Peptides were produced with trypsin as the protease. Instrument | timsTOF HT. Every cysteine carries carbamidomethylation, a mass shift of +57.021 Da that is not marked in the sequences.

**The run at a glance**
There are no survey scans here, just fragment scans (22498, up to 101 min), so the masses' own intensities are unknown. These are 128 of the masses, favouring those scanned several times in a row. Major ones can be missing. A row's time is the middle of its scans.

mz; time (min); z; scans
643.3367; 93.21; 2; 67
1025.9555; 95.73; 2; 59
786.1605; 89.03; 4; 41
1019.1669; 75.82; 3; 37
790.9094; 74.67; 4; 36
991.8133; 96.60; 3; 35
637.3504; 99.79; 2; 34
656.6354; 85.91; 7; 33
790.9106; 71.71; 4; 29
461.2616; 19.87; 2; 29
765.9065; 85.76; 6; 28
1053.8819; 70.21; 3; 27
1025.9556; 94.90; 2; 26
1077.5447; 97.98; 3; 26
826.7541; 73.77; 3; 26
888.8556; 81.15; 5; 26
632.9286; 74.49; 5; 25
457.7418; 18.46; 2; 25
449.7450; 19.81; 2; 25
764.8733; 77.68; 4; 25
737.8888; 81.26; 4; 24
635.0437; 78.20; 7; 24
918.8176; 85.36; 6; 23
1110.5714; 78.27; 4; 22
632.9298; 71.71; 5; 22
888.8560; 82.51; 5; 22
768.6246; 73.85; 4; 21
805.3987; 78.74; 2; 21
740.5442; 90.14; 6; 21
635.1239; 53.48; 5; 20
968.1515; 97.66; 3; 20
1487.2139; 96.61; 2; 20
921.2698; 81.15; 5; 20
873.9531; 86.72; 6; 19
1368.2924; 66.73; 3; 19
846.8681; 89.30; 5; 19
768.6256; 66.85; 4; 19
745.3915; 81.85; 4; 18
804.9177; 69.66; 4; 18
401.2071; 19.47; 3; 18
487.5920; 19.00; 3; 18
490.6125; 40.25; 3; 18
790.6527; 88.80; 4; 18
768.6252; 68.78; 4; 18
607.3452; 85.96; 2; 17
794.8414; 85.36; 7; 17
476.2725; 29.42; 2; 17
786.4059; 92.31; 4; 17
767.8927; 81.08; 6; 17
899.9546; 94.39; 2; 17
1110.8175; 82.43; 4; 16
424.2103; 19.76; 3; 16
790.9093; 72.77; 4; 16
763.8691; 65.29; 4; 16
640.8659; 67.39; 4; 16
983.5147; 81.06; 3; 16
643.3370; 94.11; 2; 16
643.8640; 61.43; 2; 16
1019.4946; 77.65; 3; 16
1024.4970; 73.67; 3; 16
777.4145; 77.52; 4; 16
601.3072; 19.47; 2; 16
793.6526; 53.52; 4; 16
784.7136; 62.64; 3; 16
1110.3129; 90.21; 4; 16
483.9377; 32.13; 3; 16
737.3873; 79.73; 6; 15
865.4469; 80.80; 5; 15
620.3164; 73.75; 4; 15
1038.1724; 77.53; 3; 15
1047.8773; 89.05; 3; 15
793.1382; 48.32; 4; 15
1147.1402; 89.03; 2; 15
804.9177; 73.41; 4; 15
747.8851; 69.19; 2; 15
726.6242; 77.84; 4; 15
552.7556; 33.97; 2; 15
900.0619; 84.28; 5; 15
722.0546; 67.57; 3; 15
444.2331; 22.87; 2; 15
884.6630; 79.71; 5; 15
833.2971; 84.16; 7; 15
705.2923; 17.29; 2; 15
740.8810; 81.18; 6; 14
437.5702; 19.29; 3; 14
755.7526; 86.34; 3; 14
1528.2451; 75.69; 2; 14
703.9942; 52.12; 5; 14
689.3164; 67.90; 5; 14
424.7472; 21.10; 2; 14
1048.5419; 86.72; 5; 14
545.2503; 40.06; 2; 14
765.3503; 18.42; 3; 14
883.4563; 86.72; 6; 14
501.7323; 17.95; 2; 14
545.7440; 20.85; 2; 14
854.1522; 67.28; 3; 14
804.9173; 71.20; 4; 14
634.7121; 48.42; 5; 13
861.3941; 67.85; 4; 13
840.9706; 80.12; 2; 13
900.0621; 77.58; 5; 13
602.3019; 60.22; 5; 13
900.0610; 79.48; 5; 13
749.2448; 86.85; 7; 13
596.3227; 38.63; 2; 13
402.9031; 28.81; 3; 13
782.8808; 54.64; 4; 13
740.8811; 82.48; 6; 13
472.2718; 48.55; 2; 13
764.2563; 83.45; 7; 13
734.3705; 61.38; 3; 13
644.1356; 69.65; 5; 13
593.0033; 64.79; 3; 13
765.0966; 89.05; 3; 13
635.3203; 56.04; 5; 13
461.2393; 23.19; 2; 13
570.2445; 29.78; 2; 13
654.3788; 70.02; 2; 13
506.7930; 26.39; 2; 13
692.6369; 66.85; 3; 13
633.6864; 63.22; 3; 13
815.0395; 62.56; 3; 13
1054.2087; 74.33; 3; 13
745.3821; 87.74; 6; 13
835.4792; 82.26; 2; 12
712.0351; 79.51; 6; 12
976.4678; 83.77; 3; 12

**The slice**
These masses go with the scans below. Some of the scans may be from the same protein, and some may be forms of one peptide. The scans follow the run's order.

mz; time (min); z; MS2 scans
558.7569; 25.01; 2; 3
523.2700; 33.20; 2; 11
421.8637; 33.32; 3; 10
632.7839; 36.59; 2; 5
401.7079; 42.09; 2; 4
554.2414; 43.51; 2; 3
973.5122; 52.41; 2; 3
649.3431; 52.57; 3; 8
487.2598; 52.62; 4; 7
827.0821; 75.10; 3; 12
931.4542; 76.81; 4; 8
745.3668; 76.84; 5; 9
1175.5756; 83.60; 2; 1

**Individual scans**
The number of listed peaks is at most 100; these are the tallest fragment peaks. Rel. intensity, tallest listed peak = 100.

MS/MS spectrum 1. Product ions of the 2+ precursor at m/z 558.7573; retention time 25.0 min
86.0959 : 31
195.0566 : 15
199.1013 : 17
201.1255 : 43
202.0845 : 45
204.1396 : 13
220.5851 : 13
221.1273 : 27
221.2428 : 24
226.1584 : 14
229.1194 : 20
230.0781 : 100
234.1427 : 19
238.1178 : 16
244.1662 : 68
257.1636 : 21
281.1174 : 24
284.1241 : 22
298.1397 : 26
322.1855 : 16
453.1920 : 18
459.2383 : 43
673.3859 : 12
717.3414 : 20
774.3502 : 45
What each peak is: 322.1855 (y_2), 459.2383 (y_3), 717.3414 (y_5), 774.3502 (y_6), 230.0781 (b_2), 202.0845 (a_2), 229.1194 (internal DL), 86.0959 (imm. L/I)
Suggested sequence: NDLGEEHFR
Est. probability: 0.99
Source protein: Albumin (ALB, P49064)

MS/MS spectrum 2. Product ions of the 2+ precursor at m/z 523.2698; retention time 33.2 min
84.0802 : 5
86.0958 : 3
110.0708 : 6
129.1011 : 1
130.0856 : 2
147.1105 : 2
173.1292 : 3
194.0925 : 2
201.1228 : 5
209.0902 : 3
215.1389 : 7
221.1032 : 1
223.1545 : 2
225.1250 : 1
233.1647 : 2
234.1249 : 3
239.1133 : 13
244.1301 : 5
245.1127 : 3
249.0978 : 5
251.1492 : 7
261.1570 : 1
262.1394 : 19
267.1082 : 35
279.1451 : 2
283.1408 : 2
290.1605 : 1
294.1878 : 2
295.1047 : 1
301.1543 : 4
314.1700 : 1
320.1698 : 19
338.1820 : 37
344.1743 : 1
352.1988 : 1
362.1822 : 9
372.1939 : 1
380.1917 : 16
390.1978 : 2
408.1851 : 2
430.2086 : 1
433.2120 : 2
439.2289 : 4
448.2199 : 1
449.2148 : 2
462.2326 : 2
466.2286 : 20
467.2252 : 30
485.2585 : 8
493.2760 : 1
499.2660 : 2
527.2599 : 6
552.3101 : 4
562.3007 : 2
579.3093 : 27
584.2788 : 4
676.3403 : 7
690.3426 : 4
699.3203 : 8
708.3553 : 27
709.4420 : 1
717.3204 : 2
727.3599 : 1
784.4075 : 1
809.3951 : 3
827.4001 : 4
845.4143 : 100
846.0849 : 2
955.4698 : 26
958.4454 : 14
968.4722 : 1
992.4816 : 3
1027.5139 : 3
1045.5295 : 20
What each peak is: 147.1105 (y_1), 262.1394 (y_2), 466.2286 (y_4), 579.3093 (y_5), 290.1605 (y_5^2+), 708.3553 (y_6), 845.4143 (y_7), 201.1228 (b_2), 338.1820 (b_3), 467.2252 (b_4), 129.1011 (y_1-H2O), 130.0856 (y_1-NH3), 244.1301 (y_2-H2O), 245.1127 (y_2-NH3), 448.2199 (y_4-H2O), 690.3426 (y_6-H2O), 827.4001 (y_7-H2O), 320.1698 (b_3-H2O), 449.2148 (b_4-H2O), 562.3007 (b_5-H2O), 173.1292 (a_2), 439.2289 (a_4), 1045.5295 (prec), 223.1545 (internal LH-CO), 233.1647 (internal LF-CO), 239.1133 (internal HE-CO), 249.0978 (internal HE-H2O), 251.1492 (internal LH), 261.1570 (internal LF), 267.1082 (internal HE), 362.1822 (internal LHE-H2O), 380.1917 (internal LHE), 493.2760 (internal LHEL), 527.2599 (internal HELF), 84.0802 (imm. K-NH3), 86.0958 (imm. L/I), 110.0708 (imm. H)
Suggested sequence: SLHELFGDK
Est. probability: 0.99
Source protein: a variant or close relative of Albumin (ALB, P49064)

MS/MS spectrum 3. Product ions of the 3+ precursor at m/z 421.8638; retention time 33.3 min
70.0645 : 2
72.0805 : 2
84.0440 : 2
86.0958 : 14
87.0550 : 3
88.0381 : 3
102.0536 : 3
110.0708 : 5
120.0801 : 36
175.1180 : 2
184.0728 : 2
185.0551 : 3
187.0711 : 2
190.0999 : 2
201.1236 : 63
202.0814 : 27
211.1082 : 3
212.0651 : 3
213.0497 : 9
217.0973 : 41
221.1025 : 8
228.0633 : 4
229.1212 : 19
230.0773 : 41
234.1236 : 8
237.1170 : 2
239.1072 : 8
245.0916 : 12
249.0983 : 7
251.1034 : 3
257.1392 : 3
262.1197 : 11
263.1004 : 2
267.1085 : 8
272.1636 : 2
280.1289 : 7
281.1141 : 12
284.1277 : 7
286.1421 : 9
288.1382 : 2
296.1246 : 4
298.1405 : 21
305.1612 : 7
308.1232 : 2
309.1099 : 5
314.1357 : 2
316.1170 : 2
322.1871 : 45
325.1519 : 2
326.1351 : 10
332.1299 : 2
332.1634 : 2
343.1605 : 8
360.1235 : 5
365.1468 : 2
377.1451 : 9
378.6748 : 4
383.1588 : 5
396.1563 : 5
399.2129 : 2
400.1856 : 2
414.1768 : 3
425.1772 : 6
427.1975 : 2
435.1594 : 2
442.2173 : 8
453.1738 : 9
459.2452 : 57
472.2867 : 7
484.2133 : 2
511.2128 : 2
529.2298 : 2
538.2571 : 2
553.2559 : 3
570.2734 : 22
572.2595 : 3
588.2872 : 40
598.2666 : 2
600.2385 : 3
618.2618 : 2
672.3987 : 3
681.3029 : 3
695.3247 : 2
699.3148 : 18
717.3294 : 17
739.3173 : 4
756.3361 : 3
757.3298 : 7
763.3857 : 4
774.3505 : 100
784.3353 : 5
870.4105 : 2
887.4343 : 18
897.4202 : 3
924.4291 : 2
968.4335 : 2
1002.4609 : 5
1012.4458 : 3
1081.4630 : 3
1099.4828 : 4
Against scan 1, this peptide measures about 147.07 Da heavier. Recurring here: that scan's y_2, y_3, y_5 and y_6. Shifted by that mass: scan 1's b_2 to 377.1451 (b_3 here).
What each peak is: 175.1180 (y_1), 322.1871 (y_2), 459.2452 (y_3), 588.2872 (y_4), 717.3294 (y_5), 774.3505 (y_6), 887.4343 (y_7), 1002.4609 (y_8), 262.1197 (b_2), 377.1451 (b_3), 305.1612 (y_2-NH3), 442.2173 (y_3-NH3), 570.2734 (y_4-H2O), 699.3148 (y_5-H2O), 756.3361 (y_6-H2O), 757.3298 (y_6-NH3), 378.6748 (y_6-H2O^2+), 870.4105 (y_7-NH3), 1099.4828 (y_9-NH3), 245.0916 (b_2-NH3), 234.1236 (a_2), 187.0711 (internal GE), 202.0814 (internal ND-CO), 230.0773 (internal ND), 249.0983 (internal EH-H2O), 267.1085 (internal EH), 343.1605 (internal NDL), 414.1768 (internal EHF), 453.1738 (internal GEEH), 84.0440 (imm. E-H2O), 86.0958 (imm. L/I), 87.0550 (imm. N), 88.0381 (imm. D), 102.0536 (imm. E), 110.0708 (imm. H), 120.0801 (imm. F)
Suggested sequence: FNDLGEEHFR
Est. probability: 0.99
Source protein: Albumin (ALB, P49064)

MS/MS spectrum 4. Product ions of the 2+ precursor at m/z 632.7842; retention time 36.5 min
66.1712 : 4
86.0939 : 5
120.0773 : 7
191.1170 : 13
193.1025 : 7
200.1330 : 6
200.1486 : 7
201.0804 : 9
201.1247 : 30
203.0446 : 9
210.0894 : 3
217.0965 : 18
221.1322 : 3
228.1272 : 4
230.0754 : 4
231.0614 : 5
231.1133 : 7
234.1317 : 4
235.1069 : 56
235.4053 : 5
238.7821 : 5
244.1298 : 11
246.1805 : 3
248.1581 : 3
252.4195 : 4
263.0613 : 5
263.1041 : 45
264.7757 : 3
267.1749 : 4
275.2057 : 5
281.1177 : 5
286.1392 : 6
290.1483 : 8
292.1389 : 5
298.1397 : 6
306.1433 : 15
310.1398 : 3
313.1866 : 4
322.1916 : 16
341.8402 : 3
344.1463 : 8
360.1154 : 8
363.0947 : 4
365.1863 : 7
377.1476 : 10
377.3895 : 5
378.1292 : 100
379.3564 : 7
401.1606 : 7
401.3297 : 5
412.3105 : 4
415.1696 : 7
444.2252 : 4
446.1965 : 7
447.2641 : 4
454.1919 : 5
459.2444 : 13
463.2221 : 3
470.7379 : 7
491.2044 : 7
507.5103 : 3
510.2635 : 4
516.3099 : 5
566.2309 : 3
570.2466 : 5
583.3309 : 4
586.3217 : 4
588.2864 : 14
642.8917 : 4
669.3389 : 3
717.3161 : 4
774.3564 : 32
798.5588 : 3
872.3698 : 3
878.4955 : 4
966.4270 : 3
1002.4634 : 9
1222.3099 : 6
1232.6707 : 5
Against scan 3, the neutral mass is about 0.98 Da heavier. Recurring here: that scan's y_2, y_3, y_4, y_6 and y_8. Moved by the same mass: that scan's b_2 to 263.1041, b_3 to 378.1292.
What each peak is: 322.1916 (y_2), 459.2444 (y_3), 588.2864 (y_4), 774.3564 (y_6), 444.2252 (y_7^2+), 1002.4634 (y_8), 263.1041 (b_2), 378.1292 (b_3), 491.2044 (b_4), 360.1154 (b_3-H2O), 235.1069 (a_2), 463.2221 (a_4), 231.0614 (internal N(deam)D), 286.1392 (internal DLG), 344.1463 (internal N(deam)DL), 86.0939 (imm. L/I)
Suggested sequence: FN(deam)DLGEEHFR
Est. probability: 0.98
Source protein: Albumin (ALB, P49064)

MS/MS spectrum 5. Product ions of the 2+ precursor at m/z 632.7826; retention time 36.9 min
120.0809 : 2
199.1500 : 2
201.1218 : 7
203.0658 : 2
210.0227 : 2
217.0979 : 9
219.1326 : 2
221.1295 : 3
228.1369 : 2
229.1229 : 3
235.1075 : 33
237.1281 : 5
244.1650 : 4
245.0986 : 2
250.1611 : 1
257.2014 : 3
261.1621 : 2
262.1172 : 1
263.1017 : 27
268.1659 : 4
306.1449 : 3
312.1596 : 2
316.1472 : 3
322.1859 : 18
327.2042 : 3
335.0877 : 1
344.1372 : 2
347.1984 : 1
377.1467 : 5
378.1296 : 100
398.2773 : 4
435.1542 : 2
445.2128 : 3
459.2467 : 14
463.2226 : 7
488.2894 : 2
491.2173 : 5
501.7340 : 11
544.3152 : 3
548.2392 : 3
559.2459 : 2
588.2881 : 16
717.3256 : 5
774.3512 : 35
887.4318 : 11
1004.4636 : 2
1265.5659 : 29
The same precursor as scan 4 and at about the same time. The peaks in common include scan 4's b_2, b_3, y_2, y_3, y_4 and y_6.
What each peak is: 322.1859 (y_2), 459.2467 (y_3), 588.2881 (y_4), 717.3256 (y_5), 774.3512 (y_6), 887.4318 (y_7), 501.7340 (y_8^2+), 559.2459 (y_9^2+), 263.1017 (b_2), 378.1296 (b_3), 491.2173 (b_4), 548.2392 (b_5), 235.1075 (a_2), 120.0809 (imm. F)
Suggested sequence: FN(deam)DLGEEHFR
Est. probability: 0.99
Source protein: Albumin (ALB, P49064)

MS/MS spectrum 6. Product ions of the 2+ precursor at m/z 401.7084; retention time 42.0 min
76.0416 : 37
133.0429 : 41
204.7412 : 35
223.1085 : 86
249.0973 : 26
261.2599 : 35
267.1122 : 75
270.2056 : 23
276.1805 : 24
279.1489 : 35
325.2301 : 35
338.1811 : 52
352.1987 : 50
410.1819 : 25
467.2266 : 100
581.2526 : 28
Relative to scan 2, this peptide measures about 243.12 Da lighter. The peaks in common include that scan's b_3 and b_4. Shifted by that mass: that scan's y_4 to 223.1085 (y_2 here).
What each peak is: 223.1085 (y_2), 338.1811 (b_3), 467.2266 (b_4)
Suggested sequence: SLHELFG
Est. probability: 0.90
Source protein: a variant or close relative of Albumin (ALB, P49064)

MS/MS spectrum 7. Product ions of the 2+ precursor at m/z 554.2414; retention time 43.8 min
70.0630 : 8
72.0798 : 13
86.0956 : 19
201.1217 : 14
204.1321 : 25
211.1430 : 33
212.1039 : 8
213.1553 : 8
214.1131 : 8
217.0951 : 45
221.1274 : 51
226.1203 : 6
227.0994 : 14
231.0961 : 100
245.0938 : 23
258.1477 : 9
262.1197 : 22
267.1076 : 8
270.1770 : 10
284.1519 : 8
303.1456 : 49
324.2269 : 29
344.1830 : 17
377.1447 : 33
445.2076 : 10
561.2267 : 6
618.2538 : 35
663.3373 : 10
Relative to scan 3, the neutral mass is about 156.10 Da lighter. Shared peaks include scan 3's b_2 and b_3. Shifted by that mass: scan 3's y_3 to 303.1456 (y_2 here), y_5 to 561.2267 (y_4 here), y_6 to 618.2538 (y_5 here).
What each peak is: 303.1456 (y_2), 561.2267 (y_4), 618.2538 (y_5), 262.1197 (b_2), 377.1447 (b_3), 245.0938 (b_2-NH3), 86.0956 (imm. L/I)
Suggested sequence: FNDLGEEHF
Est. probability: 0.99
Source protein: Albumin (ALB, P49064)

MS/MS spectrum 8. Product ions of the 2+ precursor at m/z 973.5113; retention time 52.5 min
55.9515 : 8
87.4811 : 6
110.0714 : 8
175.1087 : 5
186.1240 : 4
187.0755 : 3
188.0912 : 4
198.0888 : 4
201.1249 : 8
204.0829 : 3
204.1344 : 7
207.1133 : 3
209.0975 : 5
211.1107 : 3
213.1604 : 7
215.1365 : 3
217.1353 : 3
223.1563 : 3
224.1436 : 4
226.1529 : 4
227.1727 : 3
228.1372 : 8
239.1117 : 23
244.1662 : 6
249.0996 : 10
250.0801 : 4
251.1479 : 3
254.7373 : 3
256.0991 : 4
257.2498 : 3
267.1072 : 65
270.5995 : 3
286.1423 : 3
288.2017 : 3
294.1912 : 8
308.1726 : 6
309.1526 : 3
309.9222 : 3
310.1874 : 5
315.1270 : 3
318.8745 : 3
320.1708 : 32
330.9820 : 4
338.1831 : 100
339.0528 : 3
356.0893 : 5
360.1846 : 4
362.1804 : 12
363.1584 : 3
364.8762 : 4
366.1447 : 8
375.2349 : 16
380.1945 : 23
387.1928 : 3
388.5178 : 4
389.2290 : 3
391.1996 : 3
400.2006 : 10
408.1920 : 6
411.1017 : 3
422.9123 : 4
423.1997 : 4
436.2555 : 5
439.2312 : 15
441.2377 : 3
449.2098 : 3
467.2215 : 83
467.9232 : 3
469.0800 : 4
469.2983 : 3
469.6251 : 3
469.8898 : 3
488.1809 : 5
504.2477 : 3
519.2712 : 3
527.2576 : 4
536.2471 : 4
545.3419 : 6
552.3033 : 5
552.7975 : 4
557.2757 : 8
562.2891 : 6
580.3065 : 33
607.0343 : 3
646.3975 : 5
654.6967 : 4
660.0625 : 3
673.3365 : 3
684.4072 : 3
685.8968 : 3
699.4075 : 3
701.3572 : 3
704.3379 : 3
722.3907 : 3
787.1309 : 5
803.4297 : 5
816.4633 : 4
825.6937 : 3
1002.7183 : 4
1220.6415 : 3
Compared with scan 2, the neutral mass is about 900.48 Da heavier. Recurring here: that scan's b_2, b_3 and b_4.
What each peak is: 288.2017 (y_2), 375.2349 (y_3), 545.3419 (y_5), 646.3975 (y_6), 201.1249 (b_2), 338.1831 (b_3), 467.2215 (b_4), 580.3065 (b_5), 701.3572 (b_12^2+), 320.1708 (b_3-H2O), 449.2098 (b_4-H2O), 562.2891 (b_5-H2O), 310.1874 (a_3), 439.2312 (a_4), 362.1804 (internal LHE-H2O), 380.1945 (internal LHE), 110.0714 (imm. H)
Suggested sequence: SLHELFGDKLCTVASLR
Est. probability: 0.90
Source protein: a variant or close relative of Albumin (ALB, P49064)

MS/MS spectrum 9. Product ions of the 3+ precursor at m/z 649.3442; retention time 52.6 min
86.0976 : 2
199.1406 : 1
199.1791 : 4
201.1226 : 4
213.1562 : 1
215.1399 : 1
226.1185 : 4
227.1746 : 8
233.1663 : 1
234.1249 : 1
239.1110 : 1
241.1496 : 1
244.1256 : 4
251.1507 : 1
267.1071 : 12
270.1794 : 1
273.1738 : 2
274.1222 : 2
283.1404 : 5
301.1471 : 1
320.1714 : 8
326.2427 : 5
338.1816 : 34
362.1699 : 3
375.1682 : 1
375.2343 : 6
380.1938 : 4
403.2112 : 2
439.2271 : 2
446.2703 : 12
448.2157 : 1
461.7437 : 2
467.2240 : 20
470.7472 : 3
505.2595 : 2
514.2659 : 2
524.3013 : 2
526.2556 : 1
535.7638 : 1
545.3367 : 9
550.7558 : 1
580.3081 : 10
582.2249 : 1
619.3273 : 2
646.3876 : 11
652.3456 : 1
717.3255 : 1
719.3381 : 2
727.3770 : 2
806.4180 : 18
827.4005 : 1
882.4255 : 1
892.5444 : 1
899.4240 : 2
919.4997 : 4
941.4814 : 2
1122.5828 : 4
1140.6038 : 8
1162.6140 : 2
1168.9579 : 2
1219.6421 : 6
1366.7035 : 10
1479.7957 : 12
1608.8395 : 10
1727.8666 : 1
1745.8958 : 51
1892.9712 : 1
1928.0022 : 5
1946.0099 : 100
The same neutral mass as scan 8, in a different charge state and at about the same time. Recurring here: scan 8's b_2, b_3, b_4, b_5, y_3, y_5 and y_6.
What each peak is: 375.2343 (y_3), 446.2703 (y_4), 545.3367 (y_5), 273.1738 (y_5^2+), 646.3876 (y_6), 806.4180 (y_7), 919.4997 (y_8), 524.3013 (y_9^2+), 1162.6140 (y_10), 1219.6421 (y_11), 1366.7035 (y_12), 1479.7957 (y_13), 1608.8395 (y_14), 1745.8958 (y_15), 201.1226 (b_2), 338.1816 (b_3), 467.2240 (b_4), 580.3081 (b_5), 727.3770 (b_6), 899.4240 (b_8), 514.2659 (b_9^2+), 1140.6038 (b_10), 320.1714 (b_3-H2O), 505.2595 (b_9-H2O^2+), 1122.5828 (b_10-H2O), 439.2271 (a_4), 1946.0099 (prec), 239.1110 (internal HE-CO), 251.1507 (internal LH), 267.1071 (internal HE), 274.1222 (internal LC), 375.1682 (internal LCT), 380.1938 (internal LHE), 448.2157 (internal FGDK), 86.0976 (imm. L/I)
Suggested sequence: SLHELFGDKLCTVASLR
Est. probability: 0.99
Source protein: a variant or close relative of Albumin (ALB, P49064)

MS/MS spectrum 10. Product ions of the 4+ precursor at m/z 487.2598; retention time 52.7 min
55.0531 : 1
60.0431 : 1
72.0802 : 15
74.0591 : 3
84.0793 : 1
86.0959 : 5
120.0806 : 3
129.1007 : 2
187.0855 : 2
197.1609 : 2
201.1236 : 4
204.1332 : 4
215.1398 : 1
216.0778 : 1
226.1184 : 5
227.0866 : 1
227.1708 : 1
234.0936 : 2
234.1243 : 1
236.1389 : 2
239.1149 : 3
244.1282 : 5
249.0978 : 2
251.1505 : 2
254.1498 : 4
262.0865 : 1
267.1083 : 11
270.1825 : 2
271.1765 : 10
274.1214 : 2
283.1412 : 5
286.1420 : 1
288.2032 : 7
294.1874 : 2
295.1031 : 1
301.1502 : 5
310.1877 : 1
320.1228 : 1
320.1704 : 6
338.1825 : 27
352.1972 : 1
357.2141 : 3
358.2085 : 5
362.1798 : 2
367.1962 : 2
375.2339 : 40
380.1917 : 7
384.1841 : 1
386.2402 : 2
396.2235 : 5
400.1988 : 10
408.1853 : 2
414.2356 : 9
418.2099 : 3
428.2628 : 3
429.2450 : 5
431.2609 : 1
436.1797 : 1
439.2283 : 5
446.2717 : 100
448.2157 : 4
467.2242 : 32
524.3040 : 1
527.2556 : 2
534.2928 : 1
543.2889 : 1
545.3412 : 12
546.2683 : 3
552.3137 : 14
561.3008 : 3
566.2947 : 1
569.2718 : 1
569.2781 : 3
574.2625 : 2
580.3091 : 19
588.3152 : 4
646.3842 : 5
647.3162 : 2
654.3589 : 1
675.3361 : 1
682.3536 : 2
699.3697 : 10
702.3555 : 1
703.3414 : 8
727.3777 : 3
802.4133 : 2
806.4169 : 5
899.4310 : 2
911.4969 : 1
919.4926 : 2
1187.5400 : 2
The same neutral mass as scan 9, at another charge and at about the same time. The peaks in common include that scan's b_6, b_8, y_3, y_4, y_5, y_6, y_7 and y_9^2+.
What each peak is: 288.2032 (y_2), 375.2339 (y_3), 446.2717 (y_4), 545.3412 (y_5), 646.3842 (y_6), 806.4169 (y_7), 524.3040 (y_9^2+), 201.1236 (b_2), 338.1825 (b_3), 467.2242 (b_4), 580.3091 (b_5), 727.3777 (b_6), 899.4310 (b_8), 271.1765 (y_2-NH3), 358.2085 (y_3-NH3), 428.2628 (y_4-H2O), 429.2450 (y_4-NH3), 320.1704 (b_3-H2O), 310.1877 (a_3), 439.2283 (a_4), 552.3137 (a_5), 239.1149 (internal HE-CO), 244.1282 (internal DK), 249.0978 (internal HE-H2O), 251.1505 (internal LH), 262.0865 (internal CT), 267.1083 (internal HE), 274.1214 (internal LC), 301.1502 (internal GDK), 320.1228 (internal FGD), 357.2141 (internal DKL), 362.1798 (internal LHE-H2O), 380.1917 (internal LHE), 414.2356 (internal GDKL), 448.2157 (internal FGDK), 72.0802 (imm. V), 74.0591 (imm. T), 84.0793 (imm. K-NH3), 86.0959 (imm. L/I), 120.0806 (imm. F)
Suggested sequence: SLHELFGDKLCTVASLR
Est. probability: 0.99
Source protein: a variant or close relative of Albumin (ALB, P49064)

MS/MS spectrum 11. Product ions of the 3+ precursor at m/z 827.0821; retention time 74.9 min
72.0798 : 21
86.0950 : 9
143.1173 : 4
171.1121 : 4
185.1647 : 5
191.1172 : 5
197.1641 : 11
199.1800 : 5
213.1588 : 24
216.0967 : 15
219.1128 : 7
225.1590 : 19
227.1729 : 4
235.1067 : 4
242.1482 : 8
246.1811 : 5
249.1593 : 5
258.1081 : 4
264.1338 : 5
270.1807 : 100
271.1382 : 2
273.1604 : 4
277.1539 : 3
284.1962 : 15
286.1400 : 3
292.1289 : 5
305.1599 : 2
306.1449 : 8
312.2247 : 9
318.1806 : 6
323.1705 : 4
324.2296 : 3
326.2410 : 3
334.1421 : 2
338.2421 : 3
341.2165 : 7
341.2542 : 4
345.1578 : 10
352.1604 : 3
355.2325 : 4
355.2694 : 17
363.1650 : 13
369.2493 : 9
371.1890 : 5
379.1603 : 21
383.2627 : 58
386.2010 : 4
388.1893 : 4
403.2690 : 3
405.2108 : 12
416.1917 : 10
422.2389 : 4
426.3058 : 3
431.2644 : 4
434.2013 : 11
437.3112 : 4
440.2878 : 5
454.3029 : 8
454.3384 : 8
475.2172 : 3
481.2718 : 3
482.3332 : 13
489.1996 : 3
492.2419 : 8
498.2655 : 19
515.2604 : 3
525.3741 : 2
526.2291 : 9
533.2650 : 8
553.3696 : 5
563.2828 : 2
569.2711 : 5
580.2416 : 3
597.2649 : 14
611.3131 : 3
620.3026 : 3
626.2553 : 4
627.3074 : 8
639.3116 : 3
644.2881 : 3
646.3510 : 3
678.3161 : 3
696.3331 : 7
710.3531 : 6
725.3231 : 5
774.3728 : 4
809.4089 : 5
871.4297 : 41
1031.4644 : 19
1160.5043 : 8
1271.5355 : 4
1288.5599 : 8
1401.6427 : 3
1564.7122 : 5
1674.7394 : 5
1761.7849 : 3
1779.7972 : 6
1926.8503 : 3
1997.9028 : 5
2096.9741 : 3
What each peak is: 246.1811 (y_2), 498.2655 (y_4), 627.3074 (y_5), 774.3728 (y_6), 871.4297 (y_7), 1031.4644 (y_8), 1160.5043 (y_9), 1288.5599 (y_10), 1401.6427 (y_11), 1564.7122 (y_12), 1779.7972 (y_14), 1926.8503 (y_15), 1997.9028 (y_16), 171.1121 (b_2), 270.1807 (b_3), 383.2627 (b_4), 482.3332 (b_5), 553.3696 (b_6), 1271.5355 (y_10-NH3), 1674.7394 (y_13-H2O), 1761.7849 (y_14-H2O), 143.1173 (a_2), 355.2694 (a_4), 454.3384 (a_5), 525.3741 (a_6), 185.1647 (internal LV-CO), 191.1172 (internal AF-CO), 213.1588 (internal LV), 216.0967 (internal SQ), 219.1128 (internal AF), 235.1067 (internal FS), 242.1482 (internal LQ), 249.1593 (internal YL-CO), 258.1081 (internal QQ(deam)), 264.1338 (internal QY-CO), 277.1539 (internal YL), 284.1962 (internal LVA), 292.1289 (internal QY), 306.1449 (internal AFS), 312.2247 (internal VLV), 318.1806 (internal VAF), 326.2410 (internal LVL), 345.1578 (internal FSQ-H2O), 352.1604 (internal DHV), 363.1650 (internal FSQ), 371.1890 (internal LQQ(deam)), 379.1603 (internal SQY), 405.2108 (internal QYL), 431.2644 (internal LVAF), 434.2013 (internal AFSQ), 489.1996 (internal PFED), 492.2419 (internal SQYL), 526.2291 (internal FSQY), 626.2553 (internal PFEDH), 725.3231 (internal PFEDHV), 72.0798 (imm. V), 86.0950 (imm. L/I)
Suggested sequence: GLVLVAFSQYLQQ(deam)CPFEDHVK
Est. probability: 0.98
Source protein: Albumin (ALB, P49064)

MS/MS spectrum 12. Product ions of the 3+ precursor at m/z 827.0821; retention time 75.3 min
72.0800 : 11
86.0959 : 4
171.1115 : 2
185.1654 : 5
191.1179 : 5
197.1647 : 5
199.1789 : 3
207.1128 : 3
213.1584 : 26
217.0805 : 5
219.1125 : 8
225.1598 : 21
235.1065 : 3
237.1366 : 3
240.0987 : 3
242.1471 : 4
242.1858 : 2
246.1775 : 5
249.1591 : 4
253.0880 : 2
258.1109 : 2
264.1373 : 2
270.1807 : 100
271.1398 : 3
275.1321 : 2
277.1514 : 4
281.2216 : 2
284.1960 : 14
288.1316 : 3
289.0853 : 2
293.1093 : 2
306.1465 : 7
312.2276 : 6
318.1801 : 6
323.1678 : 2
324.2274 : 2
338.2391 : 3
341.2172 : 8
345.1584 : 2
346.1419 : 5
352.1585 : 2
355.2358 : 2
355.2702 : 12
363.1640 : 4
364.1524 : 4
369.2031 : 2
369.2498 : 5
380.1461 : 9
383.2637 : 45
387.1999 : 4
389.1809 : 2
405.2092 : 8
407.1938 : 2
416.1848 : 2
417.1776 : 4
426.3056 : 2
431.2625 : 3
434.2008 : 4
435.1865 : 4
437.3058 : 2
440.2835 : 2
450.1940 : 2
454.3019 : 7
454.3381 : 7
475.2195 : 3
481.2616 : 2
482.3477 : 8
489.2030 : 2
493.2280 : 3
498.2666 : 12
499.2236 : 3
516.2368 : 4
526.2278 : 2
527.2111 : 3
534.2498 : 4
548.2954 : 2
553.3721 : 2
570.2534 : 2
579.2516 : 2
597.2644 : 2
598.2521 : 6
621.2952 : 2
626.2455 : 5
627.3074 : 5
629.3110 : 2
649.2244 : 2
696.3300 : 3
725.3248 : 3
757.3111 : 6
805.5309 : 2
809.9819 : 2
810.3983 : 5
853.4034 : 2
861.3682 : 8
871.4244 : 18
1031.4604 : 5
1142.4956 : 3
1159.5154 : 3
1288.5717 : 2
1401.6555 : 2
Same precursor as scan 11 and at about the same time. A modification may sit on another residue here, which would move the fragments between the two sites. Recurring here: that scan's b_6, y_2, y_4, y_5, y_7, y_8, y_10 and y_11.
What each peak is: 246.1775 (y_2), 498.2666 (y_4), 627.3074 (y_5), 871.4244 (y_7), 1031.4604 (y_8), 516.2368 (y_8^2+), 1159.5154 (y_9), 1288.5717 (y_10), 1401.6555 (y_11), 171.1115 (b_2), 270.1807 (b_3), 383.2637 (b_4), 553.3721 (b_6), 853.4034 (y_7-H2O), 1142.4956 (y_9-NH3), 242.1858 (a_3), 355.2702 (a_4), 284.1960 (internal LVA), 288.1316 (internal AFS-H2O), 306.1465 (internal AFS), 312.2276 (internal VLV), 318.1801 (internal VAF), 352.1585 (internal DHV), 363.1640 (internal FSQ), 405.2092 (internal QYL), 431.2625 (internal LVAF), 434.2008 (internal AFSQ), 526.2278 (internal FSQY), 725.3248 (internal PFEDHV), 72.0800 (imm. V), 86.0959 (imm. L/I)
Suggested sequence: GLVLVAFSQYLQ(deam)QCPFEDHVK
Est. probability: 0.90
Lower-ranked matches: GLVLVAFSQYLQQ(deam)CPFEDHVK 0.05
The peaks do not settle the modification site.
Source protein: Albumin (ALB, P49064)

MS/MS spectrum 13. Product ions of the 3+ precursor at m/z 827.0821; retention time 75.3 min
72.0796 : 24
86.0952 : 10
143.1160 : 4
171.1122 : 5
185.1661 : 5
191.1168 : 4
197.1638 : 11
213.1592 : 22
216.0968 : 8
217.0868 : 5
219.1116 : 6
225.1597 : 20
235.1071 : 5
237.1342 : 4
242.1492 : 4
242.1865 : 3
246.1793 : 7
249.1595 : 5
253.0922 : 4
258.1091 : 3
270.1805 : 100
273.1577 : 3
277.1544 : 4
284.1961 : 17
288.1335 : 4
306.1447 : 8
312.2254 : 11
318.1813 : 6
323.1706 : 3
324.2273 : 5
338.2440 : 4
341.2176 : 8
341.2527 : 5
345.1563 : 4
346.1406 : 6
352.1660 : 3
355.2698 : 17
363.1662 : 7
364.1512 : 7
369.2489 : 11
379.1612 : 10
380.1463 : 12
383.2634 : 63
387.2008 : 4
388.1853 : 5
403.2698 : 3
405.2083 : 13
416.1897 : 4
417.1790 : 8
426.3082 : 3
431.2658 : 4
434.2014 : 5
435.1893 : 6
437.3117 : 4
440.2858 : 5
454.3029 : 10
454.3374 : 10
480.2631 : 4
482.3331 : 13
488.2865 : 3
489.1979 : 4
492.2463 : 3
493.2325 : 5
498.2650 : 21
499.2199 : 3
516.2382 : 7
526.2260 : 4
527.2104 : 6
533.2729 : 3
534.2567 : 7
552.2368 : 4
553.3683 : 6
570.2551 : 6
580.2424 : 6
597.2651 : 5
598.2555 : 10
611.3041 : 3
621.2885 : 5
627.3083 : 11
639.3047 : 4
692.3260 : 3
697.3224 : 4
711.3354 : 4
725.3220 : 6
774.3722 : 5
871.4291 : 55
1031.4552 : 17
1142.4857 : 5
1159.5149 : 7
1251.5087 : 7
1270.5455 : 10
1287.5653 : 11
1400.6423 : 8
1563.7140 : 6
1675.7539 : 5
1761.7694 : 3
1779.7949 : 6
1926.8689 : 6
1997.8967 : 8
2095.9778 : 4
The same precursor as scan 11 and at about the same time. A modification may sit on another residue here, which would move the fragments between the two sites. Recurring here: that scan's y_4, y_5, y_6, y_7, y_8, y_14, y_15 and y_16.
What each peak is: 246.1793 (y_2), 498.2650 (y_4), 627.3083 (y_5), 774.3722 (y_6), 871.4291 (y_7), 1031.4552 (y_8), 516.2382 (y_8^2+), 1159.5149 (y_9), 1287.5653 (y_10), 1400.6423 (y_11), 1563.7140 (y_12), 1779.7949 (y_14), 1926.8689 (y_15), 1997.8967 (y_16), 171.1122 (b_2), 270.1805 (b_3), 383.2634 (b_4), 482.3331 (b_5), 553.3683 (b_6), 1142.4857 (y_9-NH3), 1270.5455 (y_10-NH3), 692.3260 (y_11-NH3^2+), 1675.7539 (y_13-NH3), 1761.7694 (y_14-H2O), 143.1160 (a_2), 242.1865 (a_3), 355.2698 (a_4), 454.3374 (a_5), 185.1661 (internal LV-CO), 191.1168 (internal AF-CO), 213.1592 (internal LV), 219.1116 (internal AF), 235.1071 (internal FS), 237.1342 (internal HV), 242.1492 (internal LQ), 249.1595 (internal YL-CO), 253.0922 (internal DH), 277.1544 (internal YL), 284.1961 (internal LVA), 288.1335 (internal AFS-H2O), 306.1447 (internal AFS), 312.2254 (internal VLV), 318.1813 (internal VAF), 346.1406 (internal FSQ(deam)-H2O), 364.1512 (internal FSQ(deam)), 380.1463 (internal SQ(deam)Y), 405.2083 (internal YLQ), 431.2658 (internal LVAF), 489.1979 (internal PFED), 527.2104 (internal FSQ(deam)Y), 533.2729 (internal YLQQ), 534.2567 (internal Q(deam)YLQ), 725.3220 (internal PFEDHV), 72.0796 (imm. V), 86.0952 (imm. L/I)
Suggested sequence: GLVLVAFSQ(deam)YLQQCPFEDHVK
Est. probability: 0.95
Source protein: Albumin (ALB, P49064)

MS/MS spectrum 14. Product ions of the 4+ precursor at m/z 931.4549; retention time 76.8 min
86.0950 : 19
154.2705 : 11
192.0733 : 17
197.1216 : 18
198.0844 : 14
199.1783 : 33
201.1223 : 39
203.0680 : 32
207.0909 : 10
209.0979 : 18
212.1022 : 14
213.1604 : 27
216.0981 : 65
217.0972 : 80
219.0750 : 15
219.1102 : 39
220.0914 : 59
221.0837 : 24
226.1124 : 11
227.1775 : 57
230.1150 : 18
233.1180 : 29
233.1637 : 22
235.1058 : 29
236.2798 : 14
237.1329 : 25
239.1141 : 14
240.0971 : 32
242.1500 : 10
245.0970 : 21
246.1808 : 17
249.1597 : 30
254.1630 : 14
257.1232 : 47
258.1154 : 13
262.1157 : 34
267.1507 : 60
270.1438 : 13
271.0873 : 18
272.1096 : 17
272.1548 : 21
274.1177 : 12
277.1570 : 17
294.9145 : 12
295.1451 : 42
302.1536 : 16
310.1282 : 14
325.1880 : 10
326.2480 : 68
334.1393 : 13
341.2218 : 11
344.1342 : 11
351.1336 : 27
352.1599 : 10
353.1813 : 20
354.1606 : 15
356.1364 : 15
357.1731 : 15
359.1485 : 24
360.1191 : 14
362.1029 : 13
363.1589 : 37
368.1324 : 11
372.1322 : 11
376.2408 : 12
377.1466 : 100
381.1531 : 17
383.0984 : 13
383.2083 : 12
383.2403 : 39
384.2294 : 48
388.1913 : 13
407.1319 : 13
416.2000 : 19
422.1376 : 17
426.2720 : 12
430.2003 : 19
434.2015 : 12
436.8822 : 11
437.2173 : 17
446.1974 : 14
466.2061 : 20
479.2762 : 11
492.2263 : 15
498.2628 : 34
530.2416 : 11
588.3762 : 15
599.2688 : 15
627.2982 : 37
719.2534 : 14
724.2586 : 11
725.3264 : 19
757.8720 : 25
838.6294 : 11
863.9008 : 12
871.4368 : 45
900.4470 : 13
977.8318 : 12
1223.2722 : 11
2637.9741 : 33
Compared with scan 11, this peptide measures about 1243.57 Da heavier. The peaks in common include that scan's y_2, y_4, y_5 and y_7.
What each peak is: 246.1808 (y_2), 383.2403 (y_3), 498.2628 (y_4), 627.2982 (y_5), 871.4368 (y_7), 262.1157 (b_2), 377.1466 (b_3), 757.8720 (b_13^2+), 245.0970 (b_2-NH3), 360.1191 (b_3-NH3), 86.0950 (imm. L/I)
Suggested sequence: FNDLGEEHFRGLVLVAFSQYLQQCPFEDHVK
Est. probability: 0.90
Source protein: Albumin (ALB, P49064)

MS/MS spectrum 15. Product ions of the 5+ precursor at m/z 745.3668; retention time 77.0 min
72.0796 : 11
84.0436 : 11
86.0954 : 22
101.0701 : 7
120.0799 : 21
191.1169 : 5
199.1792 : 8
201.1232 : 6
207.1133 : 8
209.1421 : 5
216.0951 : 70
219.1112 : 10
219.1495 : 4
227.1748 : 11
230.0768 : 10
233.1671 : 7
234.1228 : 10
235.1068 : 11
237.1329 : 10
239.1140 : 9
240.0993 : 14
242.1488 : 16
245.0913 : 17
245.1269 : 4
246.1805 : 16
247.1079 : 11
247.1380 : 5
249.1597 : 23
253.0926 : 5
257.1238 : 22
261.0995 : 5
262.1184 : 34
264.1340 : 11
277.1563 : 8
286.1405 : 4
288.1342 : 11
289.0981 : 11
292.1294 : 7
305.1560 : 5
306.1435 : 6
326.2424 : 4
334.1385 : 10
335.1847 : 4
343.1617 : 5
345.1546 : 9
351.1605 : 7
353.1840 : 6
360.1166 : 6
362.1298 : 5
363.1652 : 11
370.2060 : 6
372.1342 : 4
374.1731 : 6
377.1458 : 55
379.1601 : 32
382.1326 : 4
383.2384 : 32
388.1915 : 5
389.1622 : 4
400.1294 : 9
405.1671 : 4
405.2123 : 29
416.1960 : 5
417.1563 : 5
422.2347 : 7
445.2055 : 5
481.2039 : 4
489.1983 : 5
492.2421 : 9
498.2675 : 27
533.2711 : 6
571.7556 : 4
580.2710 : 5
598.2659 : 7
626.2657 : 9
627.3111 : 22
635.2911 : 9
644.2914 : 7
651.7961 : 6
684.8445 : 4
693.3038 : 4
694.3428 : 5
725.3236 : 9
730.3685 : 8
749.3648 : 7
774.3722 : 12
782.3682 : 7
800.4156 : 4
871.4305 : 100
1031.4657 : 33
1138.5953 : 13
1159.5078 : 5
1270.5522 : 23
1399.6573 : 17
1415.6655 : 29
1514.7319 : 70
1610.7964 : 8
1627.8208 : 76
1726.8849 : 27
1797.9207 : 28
Same neutral mass as scan 14, in a different charge state and at about the same time. Recurring here: scan 14's b_2, b_3, y_2, y_3, y_4, y_5 and y_7.
What each peak is: 246.1805 (y_2), 383.2384 (y_3), 498.2675 (y_4), 627.3111 (y_5), 774.3722 (y_6), 871.4305 (y_7), 1031.4657 (y_8), 1159.5078 (y_9), 580.2710 (y_9^2+), 644.2914 (y_10^2+), 782.3682 (y_12^2+), 262.1184 (b_2), 377.1458 (b_3), 651.7961 (b_11^2+), 1415.6655 (b_12), 1514.7319 (b_13), 1627.8208 (b_14), 1726.8849 (b_15), 1797.9207 (b_16), 305.1560 (y_5-H2O^2+), 571.7556 (y_9-NH3^2+), 1270.5522 (y_10-NH3), 635.2911 (y_10-H2O^2+), 245.0913 (b_2-NH3), 360.1166 (b_3-NH3), 749.3648 (b_13-NH3^2+), 1610.7964 (b_14-NH3), 234.1228 (a_2), 191.1169 (internal AF-CO), 207.1133 (internal FS-CO), 219.1112 (internal AF), 230.0768 (internal ND), 235.1068 (internal FS), 237.1329 (internal HV), 242.1488 (internal LQ), 245.1269 (internal PF), 249.1597 (internal YL-CO), 253.0926 (internal DH), 257.1238 (internal QQ), 261.0995 (internal QC-CO), 264.1340 (internal QY-CO), 277.1563 (internal YL), 286.1405 (internal DLG), 288.1342 (internal AFS-H2O), 289.0981 (internal QC), 292.1294 (internal QY), 306.1435 (internal AFS), 326.2424 (internal LVL), 343.1617 (internal NDL), 345.1546 (internal FSQ-H2O), 363.1652 (internal FSQ), 370.2060 (internal LQQ), 374.1731 (internal PFE), 379.1601 (internal SQY), 382.1326 (internal EDH), 405.2123 (internal QYL), 417.1563 (internal QQC), 481.2039 (internal EDHV), 489.1983 (internal PFED), 492.2421 (internal SQYL), 533.2711 (internal QYLQ), 725.3236 (internal PFEDHV), 72.0796 (imm. V), 84.0436 (imm. E-H2O), 86.0954 (imm. L/I), 101.0701 (imm. Q), 120.0799 (imm. F)
Suggested sequence: FNDLGEEHFRGLVLVAFSQYLQQCPFEDHVK
Est. probability: 0.99
Source protein: Albumin (ALB, P49064)

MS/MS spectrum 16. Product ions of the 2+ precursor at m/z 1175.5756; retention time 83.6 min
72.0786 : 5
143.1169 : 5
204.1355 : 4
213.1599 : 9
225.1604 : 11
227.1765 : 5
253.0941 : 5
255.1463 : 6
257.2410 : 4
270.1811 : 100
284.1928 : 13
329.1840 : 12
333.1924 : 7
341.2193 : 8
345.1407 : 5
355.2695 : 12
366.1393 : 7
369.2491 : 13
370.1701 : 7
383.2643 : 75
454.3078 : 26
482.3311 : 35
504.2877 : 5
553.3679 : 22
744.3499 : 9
Relative to scan 11, the neutral mass is about 129.09 Da lighter. Shared peaks include that scan's b_3, b_4, b_5 and b_6.
What each peak is: 255.1463 (y_2), 370.1701 (y_3), 270.1811 (b_3), 383.2643 (b_4), 482.3311 (b_5), 553.3679 (b_6), 143.1169 (a_2), 355.2695 (a_4), 213.1599 (internal LV), 253.0941 (internal DH), 72.0786 (imm. V)
Suggested sequence: GLVLVAFSQYLQQCPFEDHV
Est. probability: 0.90
Source protein: Albumin (ALB, P49064)

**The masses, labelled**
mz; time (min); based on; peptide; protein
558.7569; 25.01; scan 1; NDLGEEHFR; ALB
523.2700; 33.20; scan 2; SLHELFGDK; a variant or close relative of ALB
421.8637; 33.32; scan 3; FNDLGEEHFR; ALB
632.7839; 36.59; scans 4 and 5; FN(deam)DLGEEHFR; ALB
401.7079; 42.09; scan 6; SLHELFG; a variant or close relative of ALB
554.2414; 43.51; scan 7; FNDLGEEHF; ALB
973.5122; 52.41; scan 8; SLHELFGDKLCTVASLR; a variant or close relative of ALB
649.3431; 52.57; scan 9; SLHELFGDKLCTVASLR; a variant or close relative of ALB
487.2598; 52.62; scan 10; SLHELFGDKLCTVASLR; a variant or close relative of ALB
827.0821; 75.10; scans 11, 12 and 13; GLVLVAFSQYLQQ(deam)CPFEDHVK; ALB
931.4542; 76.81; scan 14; FNDLGEEHFRGLVLVAFSQYLQQCPFEDHVK; ALB
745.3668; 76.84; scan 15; FNDLGEEHFRGLVLVAFSQYLQQCPFEDHVK; ALB
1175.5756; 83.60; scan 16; GLVLVAFSQYLQQCPFEDHV; ALB

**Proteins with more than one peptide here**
- Scans 1, 2, 3, 4, 5, 6, 7, 8, 9, 10, 11, 12, 13, 14, 15 and 16: 9 peptides of Albumin (ALB, P49064) or of its close relatives.